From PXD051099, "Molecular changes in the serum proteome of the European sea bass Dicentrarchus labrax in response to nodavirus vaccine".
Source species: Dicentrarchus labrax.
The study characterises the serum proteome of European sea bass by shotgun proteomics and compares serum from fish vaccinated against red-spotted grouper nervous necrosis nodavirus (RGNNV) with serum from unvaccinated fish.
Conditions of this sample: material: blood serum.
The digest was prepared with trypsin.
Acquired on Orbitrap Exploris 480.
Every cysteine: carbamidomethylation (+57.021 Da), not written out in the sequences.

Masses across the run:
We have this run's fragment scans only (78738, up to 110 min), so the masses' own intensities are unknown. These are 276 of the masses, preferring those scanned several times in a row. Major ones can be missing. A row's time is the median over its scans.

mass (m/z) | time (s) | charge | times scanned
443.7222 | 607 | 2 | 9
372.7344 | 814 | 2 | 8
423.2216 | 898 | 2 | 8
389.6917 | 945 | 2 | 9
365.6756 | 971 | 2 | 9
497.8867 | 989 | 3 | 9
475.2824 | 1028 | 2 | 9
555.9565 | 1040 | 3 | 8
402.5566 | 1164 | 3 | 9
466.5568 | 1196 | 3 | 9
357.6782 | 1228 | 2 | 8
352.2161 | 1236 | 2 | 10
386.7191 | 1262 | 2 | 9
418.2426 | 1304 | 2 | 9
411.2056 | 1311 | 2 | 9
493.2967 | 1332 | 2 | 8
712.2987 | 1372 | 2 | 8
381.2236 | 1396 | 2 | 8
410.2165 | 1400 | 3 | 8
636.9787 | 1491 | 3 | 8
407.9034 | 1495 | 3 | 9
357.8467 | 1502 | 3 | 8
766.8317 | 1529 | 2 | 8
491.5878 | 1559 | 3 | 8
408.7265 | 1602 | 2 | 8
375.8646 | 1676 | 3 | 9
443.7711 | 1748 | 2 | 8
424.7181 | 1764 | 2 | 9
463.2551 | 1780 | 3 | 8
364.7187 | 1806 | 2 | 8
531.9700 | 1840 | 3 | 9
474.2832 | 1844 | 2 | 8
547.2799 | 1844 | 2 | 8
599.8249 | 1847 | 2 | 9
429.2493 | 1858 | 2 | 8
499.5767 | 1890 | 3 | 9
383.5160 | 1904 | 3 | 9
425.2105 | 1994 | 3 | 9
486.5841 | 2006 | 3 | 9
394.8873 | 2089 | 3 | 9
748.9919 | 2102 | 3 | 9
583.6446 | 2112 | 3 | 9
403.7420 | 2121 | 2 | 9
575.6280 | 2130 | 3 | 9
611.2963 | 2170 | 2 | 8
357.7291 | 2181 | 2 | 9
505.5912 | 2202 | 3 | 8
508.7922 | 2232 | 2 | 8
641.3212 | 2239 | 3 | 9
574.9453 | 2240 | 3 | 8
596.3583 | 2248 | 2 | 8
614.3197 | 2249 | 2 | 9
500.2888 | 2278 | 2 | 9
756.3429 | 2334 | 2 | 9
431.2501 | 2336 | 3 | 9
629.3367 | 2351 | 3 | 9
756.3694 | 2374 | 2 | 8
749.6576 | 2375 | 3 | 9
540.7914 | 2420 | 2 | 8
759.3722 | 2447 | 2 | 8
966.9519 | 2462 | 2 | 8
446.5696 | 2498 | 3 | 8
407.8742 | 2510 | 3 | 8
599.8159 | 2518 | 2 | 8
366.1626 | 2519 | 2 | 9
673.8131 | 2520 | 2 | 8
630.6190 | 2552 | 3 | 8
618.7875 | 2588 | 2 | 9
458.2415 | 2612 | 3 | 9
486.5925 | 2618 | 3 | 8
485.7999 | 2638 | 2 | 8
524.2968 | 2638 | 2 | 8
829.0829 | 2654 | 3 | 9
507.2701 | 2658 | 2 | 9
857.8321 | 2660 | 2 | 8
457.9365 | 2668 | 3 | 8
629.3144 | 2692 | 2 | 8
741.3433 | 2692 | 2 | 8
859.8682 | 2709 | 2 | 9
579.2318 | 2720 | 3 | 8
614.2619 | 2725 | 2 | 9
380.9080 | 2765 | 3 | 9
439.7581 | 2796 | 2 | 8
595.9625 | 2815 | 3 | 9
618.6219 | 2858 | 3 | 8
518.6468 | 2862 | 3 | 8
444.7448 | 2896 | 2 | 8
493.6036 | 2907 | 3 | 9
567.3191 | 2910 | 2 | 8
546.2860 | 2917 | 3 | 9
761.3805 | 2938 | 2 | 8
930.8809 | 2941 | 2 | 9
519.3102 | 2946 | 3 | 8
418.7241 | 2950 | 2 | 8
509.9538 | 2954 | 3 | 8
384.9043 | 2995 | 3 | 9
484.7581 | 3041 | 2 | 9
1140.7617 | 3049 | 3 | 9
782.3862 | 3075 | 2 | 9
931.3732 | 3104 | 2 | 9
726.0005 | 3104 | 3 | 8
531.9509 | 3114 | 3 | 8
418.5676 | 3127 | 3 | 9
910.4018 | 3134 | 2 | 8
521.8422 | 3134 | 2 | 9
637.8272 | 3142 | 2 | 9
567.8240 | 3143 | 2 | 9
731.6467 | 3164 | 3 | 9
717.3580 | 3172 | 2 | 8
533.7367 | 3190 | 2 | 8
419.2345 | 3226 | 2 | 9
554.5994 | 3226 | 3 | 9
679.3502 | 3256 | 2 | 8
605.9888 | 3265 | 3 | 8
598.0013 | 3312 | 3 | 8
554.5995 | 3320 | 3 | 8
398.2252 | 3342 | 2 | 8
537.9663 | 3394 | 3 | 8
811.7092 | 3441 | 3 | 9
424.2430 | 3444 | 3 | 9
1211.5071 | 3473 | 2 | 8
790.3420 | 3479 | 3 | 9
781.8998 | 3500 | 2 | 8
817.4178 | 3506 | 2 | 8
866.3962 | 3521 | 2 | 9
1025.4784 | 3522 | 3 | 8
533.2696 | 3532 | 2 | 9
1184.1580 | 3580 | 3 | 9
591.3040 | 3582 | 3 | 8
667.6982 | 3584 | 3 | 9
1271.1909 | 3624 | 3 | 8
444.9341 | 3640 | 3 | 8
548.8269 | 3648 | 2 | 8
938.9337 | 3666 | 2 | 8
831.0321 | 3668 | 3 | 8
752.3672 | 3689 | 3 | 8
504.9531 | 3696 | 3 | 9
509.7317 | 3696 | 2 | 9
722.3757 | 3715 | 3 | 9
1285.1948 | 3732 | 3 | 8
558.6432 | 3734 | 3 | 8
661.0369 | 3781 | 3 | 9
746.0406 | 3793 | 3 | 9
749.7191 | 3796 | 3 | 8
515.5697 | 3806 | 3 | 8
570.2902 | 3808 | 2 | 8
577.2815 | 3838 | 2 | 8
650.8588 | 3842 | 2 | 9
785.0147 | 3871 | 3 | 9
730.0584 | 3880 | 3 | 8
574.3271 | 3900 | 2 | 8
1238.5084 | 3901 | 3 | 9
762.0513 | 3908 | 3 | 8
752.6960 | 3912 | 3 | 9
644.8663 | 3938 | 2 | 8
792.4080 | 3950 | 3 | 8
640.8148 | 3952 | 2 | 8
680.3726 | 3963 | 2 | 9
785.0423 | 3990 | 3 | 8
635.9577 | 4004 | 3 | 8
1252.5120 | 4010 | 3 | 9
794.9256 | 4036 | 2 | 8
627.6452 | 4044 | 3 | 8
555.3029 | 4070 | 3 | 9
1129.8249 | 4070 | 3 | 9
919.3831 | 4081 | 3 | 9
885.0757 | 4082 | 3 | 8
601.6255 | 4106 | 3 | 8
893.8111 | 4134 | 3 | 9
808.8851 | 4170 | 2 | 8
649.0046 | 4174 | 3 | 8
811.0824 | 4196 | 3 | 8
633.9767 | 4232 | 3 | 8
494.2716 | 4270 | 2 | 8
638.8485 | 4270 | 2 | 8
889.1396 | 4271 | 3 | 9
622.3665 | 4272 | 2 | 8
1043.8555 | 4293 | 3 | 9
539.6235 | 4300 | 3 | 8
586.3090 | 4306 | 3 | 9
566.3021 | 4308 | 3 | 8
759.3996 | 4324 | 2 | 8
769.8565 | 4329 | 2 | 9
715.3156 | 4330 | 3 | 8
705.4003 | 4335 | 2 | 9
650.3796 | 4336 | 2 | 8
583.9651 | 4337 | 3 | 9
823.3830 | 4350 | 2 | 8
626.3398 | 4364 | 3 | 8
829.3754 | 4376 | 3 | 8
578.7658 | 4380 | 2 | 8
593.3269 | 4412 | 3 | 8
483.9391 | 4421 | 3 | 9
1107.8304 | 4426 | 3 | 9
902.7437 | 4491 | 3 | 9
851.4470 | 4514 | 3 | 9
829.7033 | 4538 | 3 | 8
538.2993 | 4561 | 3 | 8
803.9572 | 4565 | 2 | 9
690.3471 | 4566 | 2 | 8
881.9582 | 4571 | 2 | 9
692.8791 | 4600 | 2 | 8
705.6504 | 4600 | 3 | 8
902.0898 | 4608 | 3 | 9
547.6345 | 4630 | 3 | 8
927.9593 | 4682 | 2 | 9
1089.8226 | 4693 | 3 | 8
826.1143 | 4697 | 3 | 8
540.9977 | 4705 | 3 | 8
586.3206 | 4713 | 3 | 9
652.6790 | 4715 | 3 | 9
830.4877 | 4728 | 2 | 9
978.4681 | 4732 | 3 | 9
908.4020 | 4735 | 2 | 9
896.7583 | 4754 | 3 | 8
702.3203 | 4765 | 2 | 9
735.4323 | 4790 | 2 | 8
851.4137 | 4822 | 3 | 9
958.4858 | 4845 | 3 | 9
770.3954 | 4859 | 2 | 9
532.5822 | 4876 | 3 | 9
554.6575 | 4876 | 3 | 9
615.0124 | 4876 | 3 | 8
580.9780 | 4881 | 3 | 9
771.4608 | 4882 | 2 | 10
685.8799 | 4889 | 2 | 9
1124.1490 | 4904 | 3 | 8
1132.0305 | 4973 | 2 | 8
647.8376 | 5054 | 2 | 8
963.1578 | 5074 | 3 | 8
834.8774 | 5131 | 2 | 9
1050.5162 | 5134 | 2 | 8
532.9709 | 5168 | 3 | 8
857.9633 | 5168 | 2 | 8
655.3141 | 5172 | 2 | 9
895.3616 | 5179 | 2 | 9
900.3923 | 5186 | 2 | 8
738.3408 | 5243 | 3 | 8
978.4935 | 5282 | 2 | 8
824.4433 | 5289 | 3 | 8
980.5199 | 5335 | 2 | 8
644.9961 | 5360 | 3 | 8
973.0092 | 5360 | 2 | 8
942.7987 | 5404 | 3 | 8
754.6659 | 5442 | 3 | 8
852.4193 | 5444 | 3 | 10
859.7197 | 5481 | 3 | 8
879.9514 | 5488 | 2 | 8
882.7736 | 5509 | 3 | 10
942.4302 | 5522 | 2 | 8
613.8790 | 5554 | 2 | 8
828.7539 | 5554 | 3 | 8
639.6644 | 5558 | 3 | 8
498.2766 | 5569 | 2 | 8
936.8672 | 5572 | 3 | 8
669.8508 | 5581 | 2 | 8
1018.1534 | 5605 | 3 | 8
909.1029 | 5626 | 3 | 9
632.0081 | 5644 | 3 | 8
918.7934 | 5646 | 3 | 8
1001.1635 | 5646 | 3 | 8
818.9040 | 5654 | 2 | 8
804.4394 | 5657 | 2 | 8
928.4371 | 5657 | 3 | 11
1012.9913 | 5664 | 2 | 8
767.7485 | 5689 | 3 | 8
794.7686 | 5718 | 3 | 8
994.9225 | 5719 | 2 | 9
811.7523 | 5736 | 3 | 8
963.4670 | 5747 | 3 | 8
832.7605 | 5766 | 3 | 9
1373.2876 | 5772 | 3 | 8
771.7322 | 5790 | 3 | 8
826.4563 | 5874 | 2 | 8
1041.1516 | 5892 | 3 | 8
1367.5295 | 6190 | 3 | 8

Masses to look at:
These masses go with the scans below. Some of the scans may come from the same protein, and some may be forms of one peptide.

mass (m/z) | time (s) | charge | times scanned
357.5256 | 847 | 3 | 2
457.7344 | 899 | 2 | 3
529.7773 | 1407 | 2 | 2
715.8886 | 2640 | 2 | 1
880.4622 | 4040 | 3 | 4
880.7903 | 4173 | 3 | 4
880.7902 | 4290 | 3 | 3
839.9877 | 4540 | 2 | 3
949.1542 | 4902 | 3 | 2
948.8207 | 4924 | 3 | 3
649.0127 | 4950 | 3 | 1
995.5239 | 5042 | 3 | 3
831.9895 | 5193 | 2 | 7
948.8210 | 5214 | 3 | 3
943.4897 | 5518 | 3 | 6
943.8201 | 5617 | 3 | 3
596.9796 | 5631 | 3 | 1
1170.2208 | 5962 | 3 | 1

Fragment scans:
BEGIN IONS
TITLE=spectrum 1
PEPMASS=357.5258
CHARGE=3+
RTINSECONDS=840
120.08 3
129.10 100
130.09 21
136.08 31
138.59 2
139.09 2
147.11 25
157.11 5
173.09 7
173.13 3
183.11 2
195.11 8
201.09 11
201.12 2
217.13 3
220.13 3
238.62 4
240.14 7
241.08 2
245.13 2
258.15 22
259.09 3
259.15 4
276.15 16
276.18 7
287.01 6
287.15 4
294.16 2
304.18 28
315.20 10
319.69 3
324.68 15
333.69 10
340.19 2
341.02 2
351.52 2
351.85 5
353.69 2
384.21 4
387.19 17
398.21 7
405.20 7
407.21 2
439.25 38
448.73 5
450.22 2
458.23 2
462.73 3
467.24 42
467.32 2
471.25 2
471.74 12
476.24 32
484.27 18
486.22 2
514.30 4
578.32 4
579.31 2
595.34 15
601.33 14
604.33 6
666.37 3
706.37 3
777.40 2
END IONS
Peak identities: y1+ = 147.11, y3+ = 405.20, y4+ = 476.24, y4++ = 238.62, y5+ = 604.33, b2+ = 304.18, b3+ = 467.24, b4+ = 595.34, b5+ = 666.37, b5++ = 333.69, b6++ = 398.21, b7++ = 462.73, y1-H2O+ = 129.10, y1-NH3+ = 130.09, y2-H2O+ = 258.15, y3-H2O+ = 387.19, y4-H2O+ = 458.23, y5-NH3++ = 294.16, b2-NH3+ = 287.15, b3-NH3+ = 450.22, b5-H2O++ = 324.68, b6-H2O+ = 777.40, a2+ = 276.18, a3+ = 439.25, precursor-H2O+++ = 351.52, precursor-NH3+++ = 351.85, internal AE-CO = 173.09, internal AE = 201.09, internal EE-H2O = 241.08, internal EE = 259.09, imm. F = 120.08, imm. Y = 136.08
Best candidate: RFYKAEEK
Posterior probability: 99%
Other possibilities: none

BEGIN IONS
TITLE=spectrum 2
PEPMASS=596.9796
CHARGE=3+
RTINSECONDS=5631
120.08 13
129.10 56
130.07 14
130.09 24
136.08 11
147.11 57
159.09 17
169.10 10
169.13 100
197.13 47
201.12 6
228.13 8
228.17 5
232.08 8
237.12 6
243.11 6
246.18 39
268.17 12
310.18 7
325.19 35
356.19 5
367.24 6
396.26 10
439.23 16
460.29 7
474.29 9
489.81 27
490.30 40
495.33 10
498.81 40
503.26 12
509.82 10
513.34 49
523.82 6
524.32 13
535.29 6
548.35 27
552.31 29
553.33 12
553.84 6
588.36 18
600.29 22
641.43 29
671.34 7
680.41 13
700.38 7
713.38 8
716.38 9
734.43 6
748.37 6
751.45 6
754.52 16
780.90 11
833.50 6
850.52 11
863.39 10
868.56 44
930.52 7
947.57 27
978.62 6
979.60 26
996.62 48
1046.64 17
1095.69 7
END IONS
Peak identities: y1+ = 147.11, y4+ = 503.26, y7+ = 748.37, y8+ = 863.39, y14++ = 780.90, b6+ = 700.38, y1-H2O+ = 129.10, y1-NH3+ = 130.09, a2+ = 201.12
Best candidate: EVIMQVLLDSASPMQK
Posterior probability: 90%
Other possibilities: none

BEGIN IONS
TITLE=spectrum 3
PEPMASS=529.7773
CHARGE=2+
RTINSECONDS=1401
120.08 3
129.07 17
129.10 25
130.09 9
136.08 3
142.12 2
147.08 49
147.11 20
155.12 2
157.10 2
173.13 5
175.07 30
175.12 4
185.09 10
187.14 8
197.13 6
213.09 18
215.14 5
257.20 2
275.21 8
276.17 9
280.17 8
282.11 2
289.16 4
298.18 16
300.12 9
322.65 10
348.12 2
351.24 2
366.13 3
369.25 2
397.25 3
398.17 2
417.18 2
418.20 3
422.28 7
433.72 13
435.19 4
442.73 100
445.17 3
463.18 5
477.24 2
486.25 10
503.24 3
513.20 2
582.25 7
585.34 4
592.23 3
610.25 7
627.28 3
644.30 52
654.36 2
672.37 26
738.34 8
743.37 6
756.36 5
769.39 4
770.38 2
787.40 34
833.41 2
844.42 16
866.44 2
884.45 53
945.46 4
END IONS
Peak identities: y1+ = 175.12, y2+ = 289.16, y3+ = 418.20, y5+ = 644.30, y5++ = 322.65, y6+ = 743.37, y7+ = 844.42, y8+ = 945.46, b2+ = 215.14, y5-NH3+ = 627.28, b2-H2O+ = 197.13, b3-H2O+ = 298.18, b4-H2O+ = 397.25, a2+ = 187.14
Best candidate: LTTVPEENR
Posterior probability: 99%
Other possibilities: none

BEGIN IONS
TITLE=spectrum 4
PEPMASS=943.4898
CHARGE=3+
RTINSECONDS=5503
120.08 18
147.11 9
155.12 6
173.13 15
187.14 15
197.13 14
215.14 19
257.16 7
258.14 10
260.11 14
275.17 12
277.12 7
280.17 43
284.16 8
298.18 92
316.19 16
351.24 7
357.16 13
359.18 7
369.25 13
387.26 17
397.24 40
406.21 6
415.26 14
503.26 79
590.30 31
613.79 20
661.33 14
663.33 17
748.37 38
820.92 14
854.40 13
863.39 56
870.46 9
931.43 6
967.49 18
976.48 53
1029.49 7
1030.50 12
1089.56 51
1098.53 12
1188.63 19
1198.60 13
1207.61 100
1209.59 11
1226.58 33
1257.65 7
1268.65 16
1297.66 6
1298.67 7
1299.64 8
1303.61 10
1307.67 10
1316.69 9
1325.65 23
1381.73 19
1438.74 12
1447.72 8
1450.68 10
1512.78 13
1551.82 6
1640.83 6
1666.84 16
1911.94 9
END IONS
Relative to scan 2, this peptide measures about 1039.53 Da heavier. Recurring here: scan 2's y1+, y4+, y7+ and y8+.
Peak identities: y1+ = 147.11, y2+ = 275.17, y3+ = 406.21, y4+ = 503.26, y5+ = 590.30, y6+ = 661.33, y7+ = 748.37, y8+ = 863.39, y9+ = 976.48, y10+ = 1089.56, y11+ = 1188.63, y12+ = 1316.69, y13+ = 1447.72, y21++ = 1207.61, y23++ = 1307.67, b2+ = 215.14, b3+ = 316.19, b4+ = 415.26, b11+ = 1268.65, b12+ = 1381.73, b13+ = 1512.78, b14+ = 1640.83, b14++ = 820.92, b15++ = 870.46, y2-H2O+ = 257.16, y2-NH3+ = 258.14, y12-H2O+ = 1298.67, y21-H2O++ = 1198.60, b2-H2O+ = 197.13, b3-H2O+ = 298.18, b4-H2O+ = 397.24, a2+ = 187.14, a4+ = 387.26, internal MQ = 260.11, internal PMQ = 357.16, internal MQV = 359.18
Best candidate: LTTVPEENREVIMQVLLDSASPMQK
Posterior probability: 99%
Other possibilities: none

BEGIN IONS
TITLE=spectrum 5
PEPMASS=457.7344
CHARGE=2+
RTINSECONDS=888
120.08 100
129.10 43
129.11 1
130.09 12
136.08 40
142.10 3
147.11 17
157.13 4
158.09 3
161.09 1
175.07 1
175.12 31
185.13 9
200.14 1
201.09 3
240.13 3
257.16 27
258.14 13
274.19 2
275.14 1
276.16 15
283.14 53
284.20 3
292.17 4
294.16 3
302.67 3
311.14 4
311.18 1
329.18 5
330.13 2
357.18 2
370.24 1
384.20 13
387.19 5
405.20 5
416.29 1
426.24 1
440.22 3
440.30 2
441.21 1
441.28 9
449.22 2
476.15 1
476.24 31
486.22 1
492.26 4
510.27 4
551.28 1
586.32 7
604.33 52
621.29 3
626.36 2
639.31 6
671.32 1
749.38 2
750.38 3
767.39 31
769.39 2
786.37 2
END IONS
Against scan 1, this peptide measures about 156.10 Da lighter. Recurring here: that scan's y1+, y3+, y4+ and y5+. Shifted by that mass: scan 1's b3+ to 311.14 (b2+ here), b5+ to 510.27 (b4+ here).
Peak identities: y1+ = 147.11, y2+ = 276.16, y3+ = 405.20, y4+ = 476.24, y5+ = 604.33, y5++ = 302.67, y6+ = 767.39, y6++ = 384.20, b2+ = 311.14, b4+ = 510.27, b5+ = 639.31, y1-H2O+ = 129.10, y1-NH3+ = 130.09, y2-H2O+ = 258.14, y3-H2O+ = 387.19, y5-H2O+ = 586.32, y5-NH3++ = 294.16, y6-H2O+ = 749.38, a2+ = 283.14, precursor-NH3++ = 449.22, internal KA = 200.14, internal AE = 201.09, internal YK = 292.17, internal KAE = 329.18, internal AEE = 330.13, imm. F = 120.08, imm. Y = 136.08
Best candidate: FYKAEEK
Posterior probability: 99%
Other possibilities: none

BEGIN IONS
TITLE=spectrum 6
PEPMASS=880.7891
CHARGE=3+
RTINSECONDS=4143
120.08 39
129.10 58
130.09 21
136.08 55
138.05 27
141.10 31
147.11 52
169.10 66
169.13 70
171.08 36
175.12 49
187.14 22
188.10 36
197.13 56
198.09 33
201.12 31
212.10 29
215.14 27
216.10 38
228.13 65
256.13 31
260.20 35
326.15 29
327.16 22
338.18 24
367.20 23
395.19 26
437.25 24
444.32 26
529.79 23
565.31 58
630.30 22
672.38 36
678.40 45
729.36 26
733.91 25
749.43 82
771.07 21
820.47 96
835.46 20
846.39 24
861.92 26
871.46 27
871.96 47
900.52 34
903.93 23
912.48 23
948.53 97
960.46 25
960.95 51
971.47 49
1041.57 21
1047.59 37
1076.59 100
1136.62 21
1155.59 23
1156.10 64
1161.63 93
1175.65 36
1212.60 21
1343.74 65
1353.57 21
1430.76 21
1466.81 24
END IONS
Peak identities: y1+ = 175.12, y2+ = 338.18, y3+ = 437.25, y4+ = 565.31, y5+ = 678.40, y6+ = 749.43, y7+ = 820.47, y8+ = 948.53, y9+ = 1076.59, y10+ = 1175.65, y12+ = 1343.74, y12++ = 672.38, y13+ = 1430.76, y16++ = 835.46, b3+ = 228.13, b6+ = 630.30, b7+ = 729.36, b9+ = 971.47, internal ASP = 256.13, internal PAAS = 327.16, imm. Y = 136.08
Best candidate: GAVIQ(deam)CVNQPAASPAVQQAAIQVYR
Posterior probability: 95%
Other possibilities: none

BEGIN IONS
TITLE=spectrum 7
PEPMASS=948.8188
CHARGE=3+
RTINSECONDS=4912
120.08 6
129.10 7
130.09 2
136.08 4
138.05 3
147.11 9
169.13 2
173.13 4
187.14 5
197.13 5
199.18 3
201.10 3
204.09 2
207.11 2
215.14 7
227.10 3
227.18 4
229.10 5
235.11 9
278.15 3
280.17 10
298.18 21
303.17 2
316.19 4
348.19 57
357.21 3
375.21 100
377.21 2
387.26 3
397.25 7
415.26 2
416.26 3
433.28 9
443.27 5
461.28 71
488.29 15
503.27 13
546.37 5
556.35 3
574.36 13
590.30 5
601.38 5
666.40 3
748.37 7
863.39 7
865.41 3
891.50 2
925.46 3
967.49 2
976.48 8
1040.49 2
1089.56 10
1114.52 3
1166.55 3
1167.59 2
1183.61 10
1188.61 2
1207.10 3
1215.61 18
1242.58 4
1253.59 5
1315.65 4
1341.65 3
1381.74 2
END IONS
Against scan 4, the neutral mass is about 15.99 Da heavier. Recurring here: scan 4's b12+, y1+, y4+, y5+, y7+, y8+, y9+ and y10+. Shifted by that mass, divided by the ion's charge: scan 4's y21++ to 1215.61, y23++ to 1315.65.
Peak identities: y1+ = 147.11, y4+ = 503.27, y5+ = 590.30, y7+ = 748.37, y8+ = 863.39, y9+ = 976.48, y10+ = 1089.56, y21++ = 1215.61, y23++ = 1315.65, b2+ = 215.14, b3+ = 316.19, b4+ = 415.26, b12+ = 1381.74, y1-H2O+ = 129.10, y1-NH3+ = 130.09, y21-CH4SO++ = 1183.61, y21-NH3++ = 1207.10, b2-H2O+ = 197.13, b3-H2O+ = 298.18, b4-H2O+ = 397.25, a2+ = 187.14, a4+ = 387.26
Best candidate: LTTVPEENREVIM(ox)QVLLDSASPMQK
Posterior probability: 98%
Other possibilities: none

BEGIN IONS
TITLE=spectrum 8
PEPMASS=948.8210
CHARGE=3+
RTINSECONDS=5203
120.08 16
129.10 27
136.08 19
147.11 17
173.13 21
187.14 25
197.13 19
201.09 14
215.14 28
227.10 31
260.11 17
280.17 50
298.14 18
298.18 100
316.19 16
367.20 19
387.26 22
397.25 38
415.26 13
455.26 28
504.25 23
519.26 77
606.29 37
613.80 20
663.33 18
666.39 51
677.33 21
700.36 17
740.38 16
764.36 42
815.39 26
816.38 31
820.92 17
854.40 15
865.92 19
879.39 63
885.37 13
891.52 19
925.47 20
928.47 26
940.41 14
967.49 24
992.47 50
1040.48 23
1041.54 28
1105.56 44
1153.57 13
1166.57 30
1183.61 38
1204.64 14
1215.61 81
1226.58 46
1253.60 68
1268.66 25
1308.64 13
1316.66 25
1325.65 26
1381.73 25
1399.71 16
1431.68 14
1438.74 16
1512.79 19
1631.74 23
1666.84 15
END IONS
The same precursor as scan 7, but 5 min later. A modification may sit on another residue here, which would move the fragments between the two sites. Shared peaks include that scan's b2+, b3+, b4+, b12+, y1+ and y21++.
Peak identities: y1+ = 147.11, y4+ = 519.26, y5+ = 606.29, y6+ = 677.33, y7+ = 764.36, y8+ = 879.39, y9+ = 992.47, y10+ = 1105.56, y11+ = 1204.64, y21++ = 1215.61, b2+ = 215.14, b3+ = 316.19, b4+ = 415.26, b11+ = 1268.66, b12+ = 1381.73, b13+ = 1512.79, b14++ = 820.92, y1-H2O+ = 129.10, y4-CH4SO+ = 455.26, y7-CH4SO+ = 700.36, y8-CH4SO+ = 815.39, y9-CH4SO+ = 928.47, y21-CH4SO++ = 1183.61, b2-H2O+ = 197.13, b3-H2O+ = 298.18, a2+ = 187.14, a4+ = 387.26, internal PE = 227.10, internal MQ = 260.11
Best candidate: LTTVPEENREVIMQVLLDSASPM(ox)QK
Posterior probability: 99%
Other possibilities: none

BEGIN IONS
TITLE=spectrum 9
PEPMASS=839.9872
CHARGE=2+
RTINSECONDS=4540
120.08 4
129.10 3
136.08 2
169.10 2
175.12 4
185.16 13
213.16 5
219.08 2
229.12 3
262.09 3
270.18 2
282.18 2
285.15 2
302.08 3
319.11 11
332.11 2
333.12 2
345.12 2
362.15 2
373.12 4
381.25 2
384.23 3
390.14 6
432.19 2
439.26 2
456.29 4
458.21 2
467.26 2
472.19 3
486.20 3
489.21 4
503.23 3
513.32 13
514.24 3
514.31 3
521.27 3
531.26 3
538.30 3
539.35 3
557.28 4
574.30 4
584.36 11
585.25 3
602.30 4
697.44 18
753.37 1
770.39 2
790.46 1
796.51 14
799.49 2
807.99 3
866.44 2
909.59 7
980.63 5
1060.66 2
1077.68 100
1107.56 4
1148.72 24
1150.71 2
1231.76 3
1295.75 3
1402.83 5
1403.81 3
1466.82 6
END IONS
Peak identities: y1+ = 175.12, y4+ = 456.29, y5+ = 513.32, y6+ = 584.36, y7+ = 697.44, y8+ = 796.51, y9+ = 909.59, y10+ = 980.63, y11+ = 1077.68, y12+ = 1148.72, y13+ = 1295.75, y15+ = 1466.82, y16++ = 790.46, b2+ = 213.16, b3+ = 270.18, b4+ = 384.23, b5+ = 531.26, b6+ = 602.30, b8+ = 770.39, y4-NH3+ = 439.26, y11-NH3+ = 1060.66, y13-CH4SO+ = 1231.76, y15-CH4SO+ = 1402.83, b5-CH4SO+ = 467.26, b6-CH4SO+ = 538.30, b8-NH3+ = 753.37, b9-NH3+ = 866.44, a2+ = 185.16, a6+ = 574.30, precursor-CH4SO++ = 807.99, internal AP = 169.10, internal M(ox)A = 219.08, internal NM(ox) = 262.09, internal PAL = 282.18, internal IGN = 285.15, internal GNM(ox) = 319.11, internal NM(ox)A = 333.12, internal PALV = 381.25, internal GNM(ox)A = 390.14, internal IGNM(ox) = 432.19
Best candidate: VIGNM(ox)APALVLAGPALR
Posterior probability: 99%
Other possibilities: none

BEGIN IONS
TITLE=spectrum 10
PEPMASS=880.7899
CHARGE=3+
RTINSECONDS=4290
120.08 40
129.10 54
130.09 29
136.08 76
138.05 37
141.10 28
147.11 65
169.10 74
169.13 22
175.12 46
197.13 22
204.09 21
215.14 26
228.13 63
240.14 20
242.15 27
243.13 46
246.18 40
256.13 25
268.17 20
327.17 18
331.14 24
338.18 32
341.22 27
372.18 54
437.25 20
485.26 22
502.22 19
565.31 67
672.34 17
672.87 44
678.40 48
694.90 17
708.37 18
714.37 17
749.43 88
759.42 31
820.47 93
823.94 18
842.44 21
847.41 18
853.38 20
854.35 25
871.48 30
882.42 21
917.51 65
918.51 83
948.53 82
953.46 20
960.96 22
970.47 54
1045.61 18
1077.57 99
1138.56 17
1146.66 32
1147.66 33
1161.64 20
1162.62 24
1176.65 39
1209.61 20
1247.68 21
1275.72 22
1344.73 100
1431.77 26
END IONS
Same precursor as scan 6, but 2 min later. A modification may sit on another residue here, which would move the fragments between the two sites. Shared peaks include scan 6's y1+, y2+, y3+, y4+, y5+, y6+, y7+ and y8+.
Peak identities: y1+ = 175.12, y2+ = 338.18, y3+ = 437.25, y4+ = 565.31, y5+ = 678.40, y6+ = 749.43, y7+ = 820.47, y8+ = 948.53, y9+ = 1077.57, y10+ = 1176.65, y11+ = 1247.68, y12+ = 1344.73, y12++ = 672.87, y13+ = 1431.77, b3+ = 228.13, b4+ = 341.22, b9+ = 970.47, b11+ = 1138.56, b12+ = 1209.61, b9-NH3+ = 953.46, internal PA-CO = 141.10, internal PA = 169.10, internal PAA = 240.14, internal IQ = 242.15, internal ASP = 256.13, internal PAV = 268.17, internal PAAS = 327.17, imm. Y = 136.08
Best candidate: GAVIQCVNQPAASPAVQ(deam)QAAIQVYR
Posterior probability: 98%
Other possibilities: none

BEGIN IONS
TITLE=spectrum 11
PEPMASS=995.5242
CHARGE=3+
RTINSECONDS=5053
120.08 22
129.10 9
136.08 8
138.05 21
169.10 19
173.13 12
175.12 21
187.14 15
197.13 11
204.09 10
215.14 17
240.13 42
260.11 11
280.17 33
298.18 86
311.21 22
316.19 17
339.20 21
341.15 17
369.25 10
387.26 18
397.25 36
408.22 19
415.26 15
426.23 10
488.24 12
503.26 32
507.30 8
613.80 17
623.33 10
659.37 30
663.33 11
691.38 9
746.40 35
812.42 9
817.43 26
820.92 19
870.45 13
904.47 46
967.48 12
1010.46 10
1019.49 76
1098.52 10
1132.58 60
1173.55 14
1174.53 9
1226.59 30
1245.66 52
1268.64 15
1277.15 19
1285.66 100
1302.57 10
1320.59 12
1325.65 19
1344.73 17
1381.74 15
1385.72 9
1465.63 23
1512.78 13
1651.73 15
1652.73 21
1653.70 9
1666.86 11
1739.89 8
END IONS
Against scan 4, this peptide measures about 156.10 Da heavier. Shared peaks include scan 4's b2+, b3+, b4+, b11+, b12+, b13+, b14++ and b15++. Shifted by that mass: scan 4's y4+ to 659.37 (y5+ here), y5+ to 746.40 (y6+ here), y6+ to 817.43 (y7+ here), y7+ to 904.47 (y8+ here), y8+ to 1019.49 (y9+ here).
Peak identities: y1+ = 175.12, y5+ = 659.37, y6+ = 746.40, y7+ = 817.43, y8+ = 904.47, y9+ = 1019.49, y10+ = 1132.58, y11+ = 1245.66, y11++ = 623.33, y12+ = 1344.73, y22++ = 1285.66, y24++ = 1385.72, b2+ = 215.14, b3+ = 316.19, b4+ = 415.26, b11+ = 1268.64, b12+ = 1381.74, b13+ = 1512.78, b14++ = 820.92, b15+ = 1739.89, b15++ = 870.45, y22-NH3++ = 1277.15, b2-H2O+ = 197.13, b3-H2O+ = 298.18, b4-H2O+ = 397.25, a2+ = 187.14, a4+ = 387.26, internal MQ = 260.11
Best candidate: LTTVPEENREVIMQVLLDSASPMQKR
Posterior probability: 99%
Other possibilities: none

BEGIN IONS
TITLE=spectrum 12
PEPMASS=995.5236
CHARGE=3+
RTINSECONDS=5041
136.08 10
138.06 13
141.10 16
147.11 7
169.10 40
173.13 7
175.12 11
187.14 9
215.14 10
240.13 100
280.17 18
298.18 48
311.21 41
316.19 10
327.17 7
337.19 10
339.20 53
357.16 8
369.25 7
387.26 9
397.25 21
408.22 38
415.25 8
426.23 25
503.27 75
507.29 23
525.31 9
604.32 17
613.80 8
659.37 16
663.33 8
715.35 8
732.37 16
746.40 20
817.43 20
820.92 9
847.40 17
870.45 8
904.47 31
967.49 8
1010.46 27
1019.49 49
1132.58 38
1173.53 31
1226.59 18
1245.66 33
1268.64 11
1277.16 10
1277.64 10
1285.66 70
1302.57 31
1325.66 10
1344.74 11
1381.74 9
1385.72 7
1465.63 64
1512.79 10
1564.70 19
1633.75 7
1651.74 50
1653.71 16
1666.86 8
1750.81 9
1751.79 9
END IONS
The same precursor as scan 11 and at about the same time. Shared peaks include scan 11's y7+, y8+, y9+, y10+, y11+, y12+, y22++ and y24++.
Peak identities: y1+ = 175.12, y5+ = 659.37, y6+ = 746.40, y7+ = 817.43, y8+ = 904.47, y9+ = 1019.49, y10+ = 1132.58, y11+ = 1245.66, y12+ = 1344.74, y22++ = 1285.66, y24++ = 1385.72, b2+ = 215.14, b3+ = 316.19, b4+ = 415.25, b11+ = 1268.64, b12+ = 1381.74, b13+ = 1512.79, b14++ = 820.92, b15++ = 870.45, b23++ = 1277.64, y22-NH3++ = 1277.16, b3-H2O+ = 298.18, b4-H2O+ = 397.25, a2+ = 187.14, a4+ = 387.26, internal PMQ = 357.16
Best candidate: LTTVPEENREVIMQVLLDSASPMQKR
Posterior probability: 99%
Other possibilities: none

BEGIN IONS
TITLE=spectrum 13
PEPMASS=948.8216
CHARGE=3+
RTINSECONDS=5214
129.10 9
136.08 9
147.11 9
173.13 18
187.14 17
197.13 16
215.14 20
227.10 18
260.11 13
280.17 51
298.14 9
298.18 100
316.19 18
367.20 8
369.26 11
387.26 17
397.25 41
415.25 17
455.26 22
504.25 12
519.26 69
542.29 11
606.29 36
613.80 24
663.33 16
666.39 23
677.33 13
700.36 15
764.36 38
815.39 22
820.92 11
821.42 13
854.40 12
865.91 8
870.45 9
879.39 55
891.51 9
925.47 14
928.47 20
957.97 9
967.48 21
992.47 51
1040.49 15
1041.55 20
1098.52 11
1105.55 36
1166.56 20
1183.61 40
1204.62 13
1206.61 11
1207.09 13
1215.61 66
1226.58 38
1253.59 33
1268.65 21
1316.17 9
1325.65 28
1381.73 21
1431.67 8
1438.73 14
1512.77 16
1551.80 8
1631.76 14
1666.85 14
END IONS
Same precursor as scan 8 and at about the same time. Recurring here: scan 8's y5+, y6+, y7+, y8+, y9+, y10+, y11+ and y21++.
Peak identities: y1+ = 147.11, y4+ = 519.26, y5+ = 606.29, y6+ = 677.33, y7+ = 764.36, y8+ = 879.39, y9+ = 992.47, y10+ = 1105.55, y11+ = 1204.62, y21++ = 1215.61, b2+ = 215.14, b3+ = 316.19, b4+ = 415.25, b11+ = 1268.65, b12+ = 1381.73, b13+ = 1512.77, b14++ = 820.92, b15++ = 870.45, y1-H2O+ = 129.10, y4-CH4SO+ = 455.26, y5-CH4SO+ = 542.29, y7-CH4SO+ = 700.36, y8-CH4SO+ = 815.39, y9-CH4SO+ = 928.47, y21-CH4SO++ = 1183.61, y21-NH3++ = 1207.09, b2-H2O+ = 197.13, b3-H2O+ = 298.18, b4-H2O+ = 397.25, a2+ = 187.14, a4+ = 387.26, internal PE = 227.10, internal MQ = 260.11, b14++ iso1 = 821.42
Best candidate: LTTVPEENREVIMQVLLDSASPM(ox)QK
Posterior probability: 99%
Other possibilities: none

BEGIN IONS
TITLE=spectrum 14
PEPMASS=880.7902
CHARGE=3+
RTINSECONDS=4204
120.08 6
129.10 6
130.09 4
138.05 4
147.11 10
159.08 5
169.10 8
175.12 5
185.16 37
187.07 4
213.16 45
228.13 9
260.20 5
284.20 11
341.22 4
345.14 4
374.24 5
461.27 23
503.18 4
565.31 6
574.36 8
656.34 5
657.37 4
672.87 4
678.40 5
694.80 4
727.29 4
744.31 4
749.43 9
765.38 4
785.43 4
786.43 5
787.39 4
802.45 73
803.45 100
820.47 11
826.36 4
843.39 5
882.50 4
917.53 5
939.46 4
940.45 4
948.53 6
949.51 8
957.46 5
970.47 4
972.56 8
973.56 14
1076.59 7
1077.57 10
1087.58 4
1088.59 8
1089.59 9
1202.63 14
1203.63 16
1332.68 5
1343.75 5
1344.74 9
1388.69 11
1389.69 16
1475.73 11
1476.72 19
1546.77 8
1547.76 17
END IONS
Peak identities: y1+ = 175.12, y4+ = 565.31, y5+ = 678.40, y6+ = 749.43, y7+ = 820.47, y8+ = 948.53, y9+ = 1077.57, y12+ = 1344.74, y12++ = 672.87, b3+ = 228.13, b4+ = 341.22, b9+ = 970.47, y7-NH3+ = 803.45, b16-NH3+ = 1546.77, internal AVI = 284.20
Best candidate: GAVIQCVNQPAASPAVQ(deam)QAAIQVYR
Posterior probability: 50%
Other possibilities: GAVIQCVNQPAASPAVQQ(deam)AAIQVYR, 30%; another sequence or form, 20%

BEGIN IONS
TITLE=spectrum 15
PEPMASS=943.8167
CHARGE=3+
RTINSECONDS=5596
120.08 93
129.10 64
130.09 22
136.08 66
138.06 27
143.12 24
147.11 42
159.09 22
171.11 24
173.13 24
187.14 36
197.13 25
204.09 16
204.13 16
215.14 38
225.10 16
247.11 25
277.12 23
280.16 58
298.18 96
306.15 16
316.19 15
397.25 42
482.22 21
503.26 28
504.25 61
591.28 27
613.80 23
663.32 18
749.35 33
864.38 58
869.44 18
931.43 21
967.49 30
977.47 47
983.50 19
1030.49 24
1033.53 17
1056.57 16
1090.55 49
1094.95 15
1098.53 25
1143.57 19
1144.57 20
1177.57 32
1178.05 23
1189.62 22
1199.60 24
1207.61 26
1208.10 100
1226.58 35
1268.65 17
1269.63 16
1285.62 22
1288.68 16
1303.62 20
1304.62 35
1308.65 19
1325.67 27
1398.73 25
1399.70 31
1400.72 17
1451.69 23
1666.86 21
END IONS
Compared with scan 4, this peptide measures about 0.98 Da heavier. Recurring here: scan 4's b2+, b3+, b11+ and y1+. Moved by the same mass: scan 4's y4+ to 504.25, y5+ to 591.28, y7+ to 749.35, y8+ to 864.38, y9+ to 977.47.
Peak identities: y1+ = 147.11, y4+ = 504.25, y5+ = 591.28, y7+ = 749.35, y8+ = 864.38, y9+ = 977.47, y10+ = 1090.55, y11+ = 1189.62, y21++ = 1208.10, b2+ = 215.14, b3+ = 316.19, b11+ = 1268.65, y1-H2O+ = 129.10, y1-NH3+ = 130.09, b2-H2O+ = 197.13, b3-H2O+ = 298.18, b4-H2O+ = 397.25, a2+ = 187.14
Best candidate: LTTVPEENREVIMQVLLDSASPMQ(deam)K
Posterior probability: 95%
Other possibilities: none

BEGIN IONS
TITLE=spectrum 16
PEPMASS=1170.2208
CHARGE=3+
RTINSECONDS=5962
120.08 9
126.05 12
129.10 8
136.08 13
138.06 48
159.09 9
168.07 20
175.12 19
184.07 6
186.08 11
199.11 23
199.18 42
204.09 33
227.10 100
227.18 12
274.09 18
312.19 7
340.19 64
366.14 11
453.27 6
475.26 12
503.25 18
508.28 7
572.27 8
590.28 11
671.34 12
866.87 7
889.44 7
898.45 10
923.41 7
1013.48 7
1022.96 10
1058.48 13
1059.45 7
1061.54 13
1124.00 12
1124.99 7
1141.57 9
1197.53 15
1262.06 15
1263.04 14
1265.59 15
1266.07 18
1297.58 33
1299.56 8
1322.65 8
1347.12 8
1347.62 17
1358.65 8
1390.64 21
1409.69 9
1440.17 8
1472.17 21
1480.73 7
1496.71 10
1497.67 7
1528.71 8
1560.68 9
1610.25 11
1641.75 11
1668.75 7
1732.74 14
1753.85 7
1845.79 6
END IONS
Peak identities: y1+ = 175.12, y7+ = 898.45, y8+ = 1013.48, y9+ = 1141.57, y13+ = 1560.68, y15+ = 1732.74, y15++ = 866.87, y16+ = 1845.79, y16++ = 923.41, y18++ = 1022.96, y19++ = 1058.48, y20++ = 1124.00, y21++ = 1197.53, y22++ = 1262.06, y23++ = 1297.58, y24++ = 1347.12, y25++ = 1390.64, y26++ = 1472.17, y27++ = 1528.71, y29++ = 1641.75, b2+ = 227.18, b4+ = 453.27, y26-CH4SO++ = 1440.17, a2+ = 199.18, internal IPE = 340.19, internal PEIY = 503.25, imm. F = 120.08, imm. Y = 136.08, y24++ iso1 = 1347.62
Best candidate: LIPEIYSVAEFMAAQLGDCSGDKDNTFM(ox)TLR
Posterior probability: 99%
Other possibilities: none
Probably mixed in: DSATLVCLASGGFPSTWSLGWK, 2+, precursor 1170.57. Ions: y9+ = 1061.54, y12+ = 1322.65, y13+ = 1409.69, y14+ = 1480.73, y16+ = 1753.85

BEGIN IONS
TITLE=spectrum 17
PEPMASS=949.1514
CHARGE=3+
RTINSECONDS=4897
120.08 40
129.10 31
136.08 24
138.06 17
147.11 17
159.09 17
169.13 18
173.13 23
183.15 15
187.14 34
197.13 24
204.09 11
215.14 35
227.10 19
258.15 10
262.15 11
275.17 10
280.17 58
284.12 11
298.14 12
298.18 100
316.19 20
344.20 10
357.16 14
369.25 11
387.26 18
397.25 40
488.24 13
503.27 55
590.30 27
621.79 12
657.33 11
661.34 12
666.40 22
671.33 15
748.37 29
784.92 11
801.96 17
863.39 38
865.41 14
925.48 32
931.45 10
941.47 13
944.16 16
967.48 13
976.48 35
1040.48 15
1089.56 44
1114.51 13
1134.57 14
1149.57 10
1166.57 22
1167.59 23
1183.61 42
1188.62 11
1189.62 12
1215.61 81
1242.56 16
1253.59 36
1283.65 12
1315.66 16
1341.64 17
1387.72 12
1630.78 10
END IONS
Peak identities: y1+ = 147.11, y2+ = 275.17, y4+ = 503.27, y5+ = 590.30, y6+ = 661.34, y7+ = 748.37, y8+ = 863.39, y9+ = 976.48, y10+ = 1089.56, y11+ = 1188.62, y21++ = 1215.61, y23++ = 1315.66, b2+ = 215.14, b3+ = 316.19, y1-H2O+ = 129.10, y2-NH3+ = 258.15, y21-CH4SO++ = 1183.61, b2-H2O+ = 197.13, b3-H2O+ = 298.18, b4-H2O+ = 397.25, a2+ = 187.14, internal PE = 227.10, internal PMQ = 357.16, y11+ iso1 = 1189.62
Best candidate: LTTVPEENREVIM(ox)QVLLDSASPMQK at M+1
Posterior probability: 90%
Other possibilities: none

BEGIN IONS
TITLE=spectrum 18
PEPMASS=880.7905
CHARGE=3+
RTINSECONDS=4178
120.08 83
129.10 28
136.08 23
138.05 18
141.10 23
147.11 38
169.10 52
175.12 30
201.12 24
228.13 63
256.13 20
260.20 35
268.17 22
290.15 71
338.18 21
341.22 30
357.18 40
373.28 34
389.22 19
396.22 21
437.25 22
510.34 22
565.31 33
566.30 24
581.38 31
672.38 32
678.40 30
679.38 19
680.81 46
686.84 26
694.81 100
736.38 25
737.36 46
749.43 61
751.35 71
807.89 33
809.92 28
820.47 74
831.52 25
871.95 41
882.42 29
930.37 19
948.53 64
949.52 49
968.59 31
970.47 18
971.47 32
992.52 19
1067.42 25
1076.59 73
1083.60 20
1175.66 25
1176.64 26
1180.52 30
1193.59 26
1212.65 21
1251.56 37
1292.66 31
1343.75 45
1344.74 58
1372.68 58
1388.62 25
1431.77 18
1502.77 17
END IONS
Peak identities: y1+ = 175.12, y2+ = 338.18, y3+ = 437.25, y4+ = 565.31, y5+ = 678.40, y6+ = 749.43, y7+ = 820.47, y8+ = 948.53, y9+ = 1076.59, y10+ = 1175.66, y12+ = 1343.75, y12++ = 672.38, b3+ = 228.13, b4+ = 341.22, b9+ = 971.47, internal ASP = 256.13, internal PAV = 268.17, internal PAVQ = 396.22, imm. Y = 136.08
Best candidate: GAVIQCVN(deam)QPAASPAVQQAAIQVYR
Posterior probability: 15%
Other possibilities: GAVIQCVNQ(deam)PAASPAVQQAAIQVYR, 10%; GAVIQ(deam)CVNQPAASPAVQQAAIQVYR, 10%; another sequence or form, 65%

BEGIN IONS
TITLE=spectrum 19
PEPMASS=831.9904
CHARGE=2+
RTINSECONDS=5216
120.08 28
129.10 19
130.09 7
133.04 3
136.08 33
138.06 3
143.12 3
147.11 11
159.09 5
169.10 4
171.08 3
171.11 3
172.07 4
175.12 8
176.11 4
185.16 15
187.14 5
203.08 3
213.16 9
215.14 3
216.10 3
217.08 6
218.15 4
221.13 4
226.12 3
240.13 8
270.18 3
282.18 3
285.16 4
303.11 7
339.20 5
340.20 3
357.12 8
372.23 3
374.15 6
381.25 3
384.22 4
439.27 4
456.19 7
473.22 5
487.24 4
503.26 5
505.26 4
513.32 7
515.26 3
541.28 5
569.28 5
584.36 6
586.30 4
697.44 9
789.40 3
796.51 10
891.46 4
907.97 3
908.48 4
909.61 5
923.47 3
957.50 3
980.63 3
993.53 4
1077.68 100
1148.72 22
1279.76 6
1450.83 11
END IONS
Relative to scan 9, the neutral mass is about 15.99 Da lighter. The peaks in common include scan 9's y5+, y6+, y7+, y8+, y9+, y10+, y11+ and y12+. Shifted by that mass: that scan's b5+ to 515.26, b6+ to 586.30, y13+ to 1279.76, y15+ to 1450.83.
Peak identities: y1+ = 175.12, y5+ = 513.32, y6+ = 584.36, y7+ = 697.44, y8+ = 796.51, y9+ = 909.61, y10+ = 980.63, y11+ = 1077.68, y12+ = 1148.72, y13+ = 1279.76, y15+ = 1450.83, b2+ = 213.16, b3+ = 270.18, b4+ = 384.22, b5+ = 515.26, b6+ = 586.30, y4-NH3+ = 439.27, b6-NH3+ = 569.28, a2+ = 185.16, internal IG-CO = 143.12, internal AP = 169.10, internal IG = 171.11, internal GN = 172.07, internal MA = 203.08, internal AGP = 226.12, internal APA = 240.13, internal PAL = 282.18, internal IGN = 285.16, internal GNM = 303.11, internal LAGP = 339.20, internal GNMA = 374.15, internal PALV = 381.25
Best candidate: VIGNMAPALVLAGPALR
Posterior probability: 99%
Other possibilities: none

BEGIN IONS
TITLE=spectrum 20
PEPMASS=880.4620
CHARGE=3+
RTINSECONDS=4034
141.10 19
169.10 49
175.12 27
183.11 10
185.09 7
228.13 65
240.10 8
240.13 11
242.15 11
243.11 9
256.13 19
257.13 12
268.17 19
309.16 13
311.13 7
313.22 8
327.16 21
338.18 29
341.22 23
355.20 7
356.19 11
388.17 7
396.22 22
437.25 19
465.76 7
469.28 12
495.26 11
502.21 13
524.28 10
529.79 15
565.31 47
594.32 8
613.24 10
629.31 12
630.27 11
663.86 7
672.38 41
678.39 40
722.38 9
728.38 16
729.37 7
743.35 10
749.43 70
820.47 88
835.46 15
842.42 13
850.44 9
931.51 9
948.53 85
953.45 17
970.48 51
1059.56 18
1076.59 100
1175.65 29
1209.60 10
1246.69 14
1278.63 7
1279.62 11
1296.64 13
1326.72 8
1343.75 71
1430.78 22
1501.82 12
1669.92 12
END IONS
Relative to scan 6, the neutral mass is about 0.98 Da lighter. The peaks in common include that scan's y7+, y8+, y9+, y10+, y12+, y12++, y13+ and y16++. Shifted by that mass: that scan's b6+ to 629.31, b7+ to 728.38, b9+ to 970.48.
Peak identities: y1+ = 175.12, y2+ = 338.18, y3+ = 437.25, y4+ = 565.31, y5+ = 678.39, y6+ = 749.43, y7+ = 820.47, y8+ = 948.53, y9+ = 1076.59, y10+ = 1175.65, y11+ = 1246.69, y12+ = 1343.75, y12++ = 672.38, y13+ = 1430.78, y14+ = 1501.82, y16+ = 1669.92, y16++ = 835.46, b3+ = 228.13, b4+ = 341.22, b5+ = 469.28, b6+ = 629.31, b7+ = 728.38, b8+ = 842.42, b9+ = 970.48, b12+ = 1209.60, b13+ = 1296.64, y8-NH3+ = 931.51, y9-NH3+ = 1059.56, y12-NH3+ = 1326.72, y12-NH3++ = 663.86, b9-NH3+ = 953.45, b13-H2O+ = 1278.63, b13-NH3+ = 1279.62, a4+ = 313.22, internal PA-CO = 141.10, internal PA = 169.10, internal SP = 185.09, internal PAA = 240.13, internal IQ = 242.15, internal NQ = 243.11, internal ASP = 256.13, internal QQ = 257.13, internal PAV = 268.17, internal PAAS = 327.16, internal SPAV = 355.20, internal VQQ = 356.19, internal QCV = 388.17, internal PAVQ = 396.22, internal PAASPA = 495.26, internal QCVN = 502.21, internal PAVQQ = 524.28
Best candidate: GAVIQCVNQPAASPAVQQAAIQVYR
Posterior probability: 99%
Other possibilities: none

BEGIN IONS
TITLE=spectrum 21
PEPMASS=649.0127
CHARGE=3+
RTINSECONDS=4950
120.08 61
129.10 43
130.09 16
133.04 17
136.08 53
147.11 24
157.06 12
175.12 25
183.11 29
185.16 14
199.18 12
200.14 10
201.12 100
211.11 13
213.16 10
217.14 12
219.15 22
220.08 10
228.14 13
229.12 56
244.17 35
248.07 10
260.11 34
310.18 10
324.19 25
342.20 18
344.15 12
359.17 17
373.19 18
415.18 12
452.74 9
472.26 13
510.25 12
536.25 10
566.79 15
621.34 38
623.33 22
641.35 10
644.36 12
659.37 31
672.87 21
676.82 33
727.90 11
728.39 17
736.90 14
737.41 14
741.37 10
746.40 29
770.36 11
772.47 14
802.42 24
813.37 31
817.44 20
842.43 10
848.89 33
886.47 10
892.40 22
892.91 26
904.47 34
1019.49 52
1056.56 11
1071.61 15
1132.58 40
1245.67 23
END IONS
Against scan 2, this peptide measures about 156.10 Da heavier. Shifted by that mass: scan 2's y4+ to 659.37 (y5+ here), y7+ to 904.47 (y8+ here), y8+ to 1019.49 (y9+ here).
Peak identities: y1+ = 175.12, y5+ = 659.37, y6+ = 746.40, y7+ = 817.44, y8+ = 904.47, y8++ = 452.74, y9+ = 1019.49, y9++ = 510.25, y10+ = 1132.58, y10++ = 566.79, y11+ = 1245.67, y11++ = 623.33, y12++ = 672.87, y13++ = 736.90, y14++ = 802.42, b2+ = 229.12, b3+ = 342.20, y6-H2O+ = 728.39, y13-H2O++ = 727.90, b2-H2O+ = 211.11, b3-H2O+ = 324.19, a2+ = 201.12, internal VI-CO = 185.16, internal QV-CO = 200.14, internal VI = 213.16, internal QV = 228.14, internal MQ = 260.11, internal MQV = 359.17, internal IMQ = 373.19, internal VIMQ = 472.26, y13++ iso1 = 737.41
Best candidate: EVIMQVLLDSASPMQKR
Posterior probability: 99%
Other possibilities: none

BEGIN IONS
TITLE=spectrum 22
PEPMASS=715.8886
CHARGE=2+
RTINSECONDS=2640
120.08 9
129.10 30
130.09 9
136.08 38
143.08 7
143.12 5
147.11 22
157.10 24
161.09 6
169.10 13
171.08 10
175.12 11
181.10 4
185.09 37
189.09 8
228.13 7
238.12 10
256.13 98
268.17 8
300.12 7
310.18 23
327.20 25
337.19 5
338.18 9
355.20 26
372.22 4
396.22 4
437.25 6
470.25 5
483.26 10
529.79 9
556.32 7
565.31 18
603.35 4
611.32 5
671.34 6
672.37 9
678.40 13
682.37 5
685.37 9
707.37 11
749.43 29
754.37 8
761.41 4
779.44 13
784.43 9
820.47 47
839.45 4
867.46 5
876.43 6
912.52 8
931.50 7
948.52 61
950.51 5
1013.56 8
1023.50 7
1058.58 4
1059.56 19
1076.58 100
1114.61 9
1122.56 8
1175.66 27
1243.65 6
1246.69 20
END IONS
Against scan 20, the neutral mass is about 1208.60 Da lighter. Recurring here: that scan's y5+, y6+, y7+, y8+, y9+, y10+, y11+ and y12++.
Peak identities: y1+ = 175.12, y2+ = 338.18, y3+ = 437.25, y4+ = 565.31, y5+ = 678.40, y6+ = 749.43, y7+ = 820.47, y8+ = 948.52, y9+ = 1076.58, y10+ = 1175.66, y11+ = 1246.69, y12++ = 672.37, b2+ = 185.09, b3+ = 256.13, b4+ = 355.20, b5+ = 483.26, b6+ = 611.32, y8-NH3+ = 931.50, y9-NH3+ = 1059.56, b3-H2O+ = 238.12, b4-H2O+ = 337.19, a2+ = 157.10, a3+ = 228.13, a4+ = 327.20, precursor-NH3++ = 707.37, internal AA = 143.08, internal PA = 169.10, internal PAV = 268.17, internal PAVQ = 396.22, imm. Y = 136.08
Best candidate: SPAVQQAAIQVYR
Posterior probability: 99%
Other possibilities: none

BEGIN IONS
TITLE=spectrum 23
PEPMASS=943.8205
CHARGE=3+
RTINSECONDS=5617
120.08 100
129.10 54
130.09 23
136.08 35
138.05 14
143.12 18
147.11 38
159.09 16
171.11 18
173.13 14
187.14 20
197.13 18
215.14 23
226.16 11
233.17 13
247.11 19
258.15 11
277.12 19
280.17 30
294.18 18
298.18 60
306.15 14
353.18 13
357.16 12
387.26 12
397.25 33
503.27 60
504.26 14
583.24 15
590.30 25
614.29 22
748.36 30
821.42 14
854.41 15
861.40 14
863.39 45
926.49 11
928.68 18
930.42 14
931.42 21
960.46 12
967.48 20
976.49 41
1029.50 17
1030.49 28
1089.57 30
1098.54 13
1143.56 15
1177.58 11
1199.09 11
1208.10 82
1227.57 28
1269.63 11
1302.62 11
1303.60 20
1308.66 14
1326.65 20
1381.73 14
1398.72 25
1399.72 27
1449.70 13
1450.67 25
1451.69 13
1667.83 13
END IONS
The same precursor as scan 15 and at about the same time. A modification may sit on another residue here, which would move the fragments between the two sites. The peaks in common include that scan's b2+, y1+ and y21++.
Peak identities: y1+ = 147.11, y4+ = 503.27, y5+ = 590.30, y7+ = 748.36, y8+ = 863.39, y9+ = 976.49, y10+ = 1089.57, y21++ = 1208.10, b2+ = 215.14, b11+ = 1269.63, b14++ = 821.42, y1-H2O+ = 129.10, y1-NH3+ = 130.09, y2-NH3+ = 258.15, y21-H2O++ = 1199.09, b2-H2O+ = 197.13, b3-H2O+ = 298.18, b4-H2O+ = 397.25, a2+ = 187.14, internal PMQ = 357.16
Best candidate: LTTVPEEN(deam)REVIMQVLLDSASPMQK
Posterior probability: 65%
Other possibilities: LTTVPEENREVIMQ(deam)VLLDSASPMQK, 15%; another sequence or form, 20%

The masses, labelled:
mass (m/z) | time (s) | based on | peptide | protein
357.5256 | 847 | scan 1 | RFYKAEEK | apobb.1
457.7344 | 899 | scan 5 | FYKAEEK | apobb.1
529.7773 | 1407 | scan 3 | LTTVPEENR | apobb.1
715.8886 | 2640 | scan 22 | SPAVQQAAIQVYR | apobb.1
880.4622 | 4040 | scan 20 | GAVIQCVNQPAASPAVQQAAIQVYR | apobb.1
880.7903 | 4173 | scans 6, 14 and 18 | GAVIQ(deam)CVNQPAASPAVQQAAIQVYR | apobb.1
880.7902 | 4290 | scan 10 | GAVIQCVNQPAASPAVQ(deam)QAAIQVYR | apobb.1
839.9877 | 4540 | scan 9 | VIGNM(ox)APALVLAGPALR | apobb.1
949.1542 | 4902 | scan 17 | LTTVPEENREVIM(ox)QVLLDSASPMQK at M+1 | apobb.1
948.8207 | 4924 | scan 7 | LTTVPEENREVIM(ox)QVLLDSASPMQK | apobb.1
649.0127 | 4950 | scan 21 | EVIMQVLLDSASPMQKR | apobb.1
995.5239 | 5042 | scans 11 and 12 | LTTVPEENREVIMQVLLDSASPMQKR | apobb.1
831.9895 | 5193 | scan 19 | VIGNMAPALVLAGPALR | apobb.1
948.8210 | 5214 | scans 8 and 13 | LTTVPEENREVIMQVLLDSASPM(ox)QK | apobb.1
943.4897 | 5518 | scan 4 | LTTVPEENREVIMQVLLDSASPMQK | apobb.1
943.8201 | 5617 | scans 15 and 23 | LTTVPEENREVIMQVLLDSASPMQ(deam)K | apobb.1
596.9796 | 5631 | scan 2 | EVIMQVLLDSASPMQK | apobb.1
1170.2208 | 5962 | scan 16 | LIPEIYSVAEFMAAQLGDCSGDKDNTFM(ox)TLR | apobb.1

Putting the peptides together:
- Scans 1, 2, 3, 4, 5, 6, 7, 8, 9, 10, 11, 12, 13, 15, 16, 17, 19, 20, 21 and 22: 11 peptides of Vitellogenin domain-containing protein (apobb.1, A0A8C4GX89). These scans cover residues 435-541 of its 3807 residues. Scans 14, 18 and 23 may belong here too.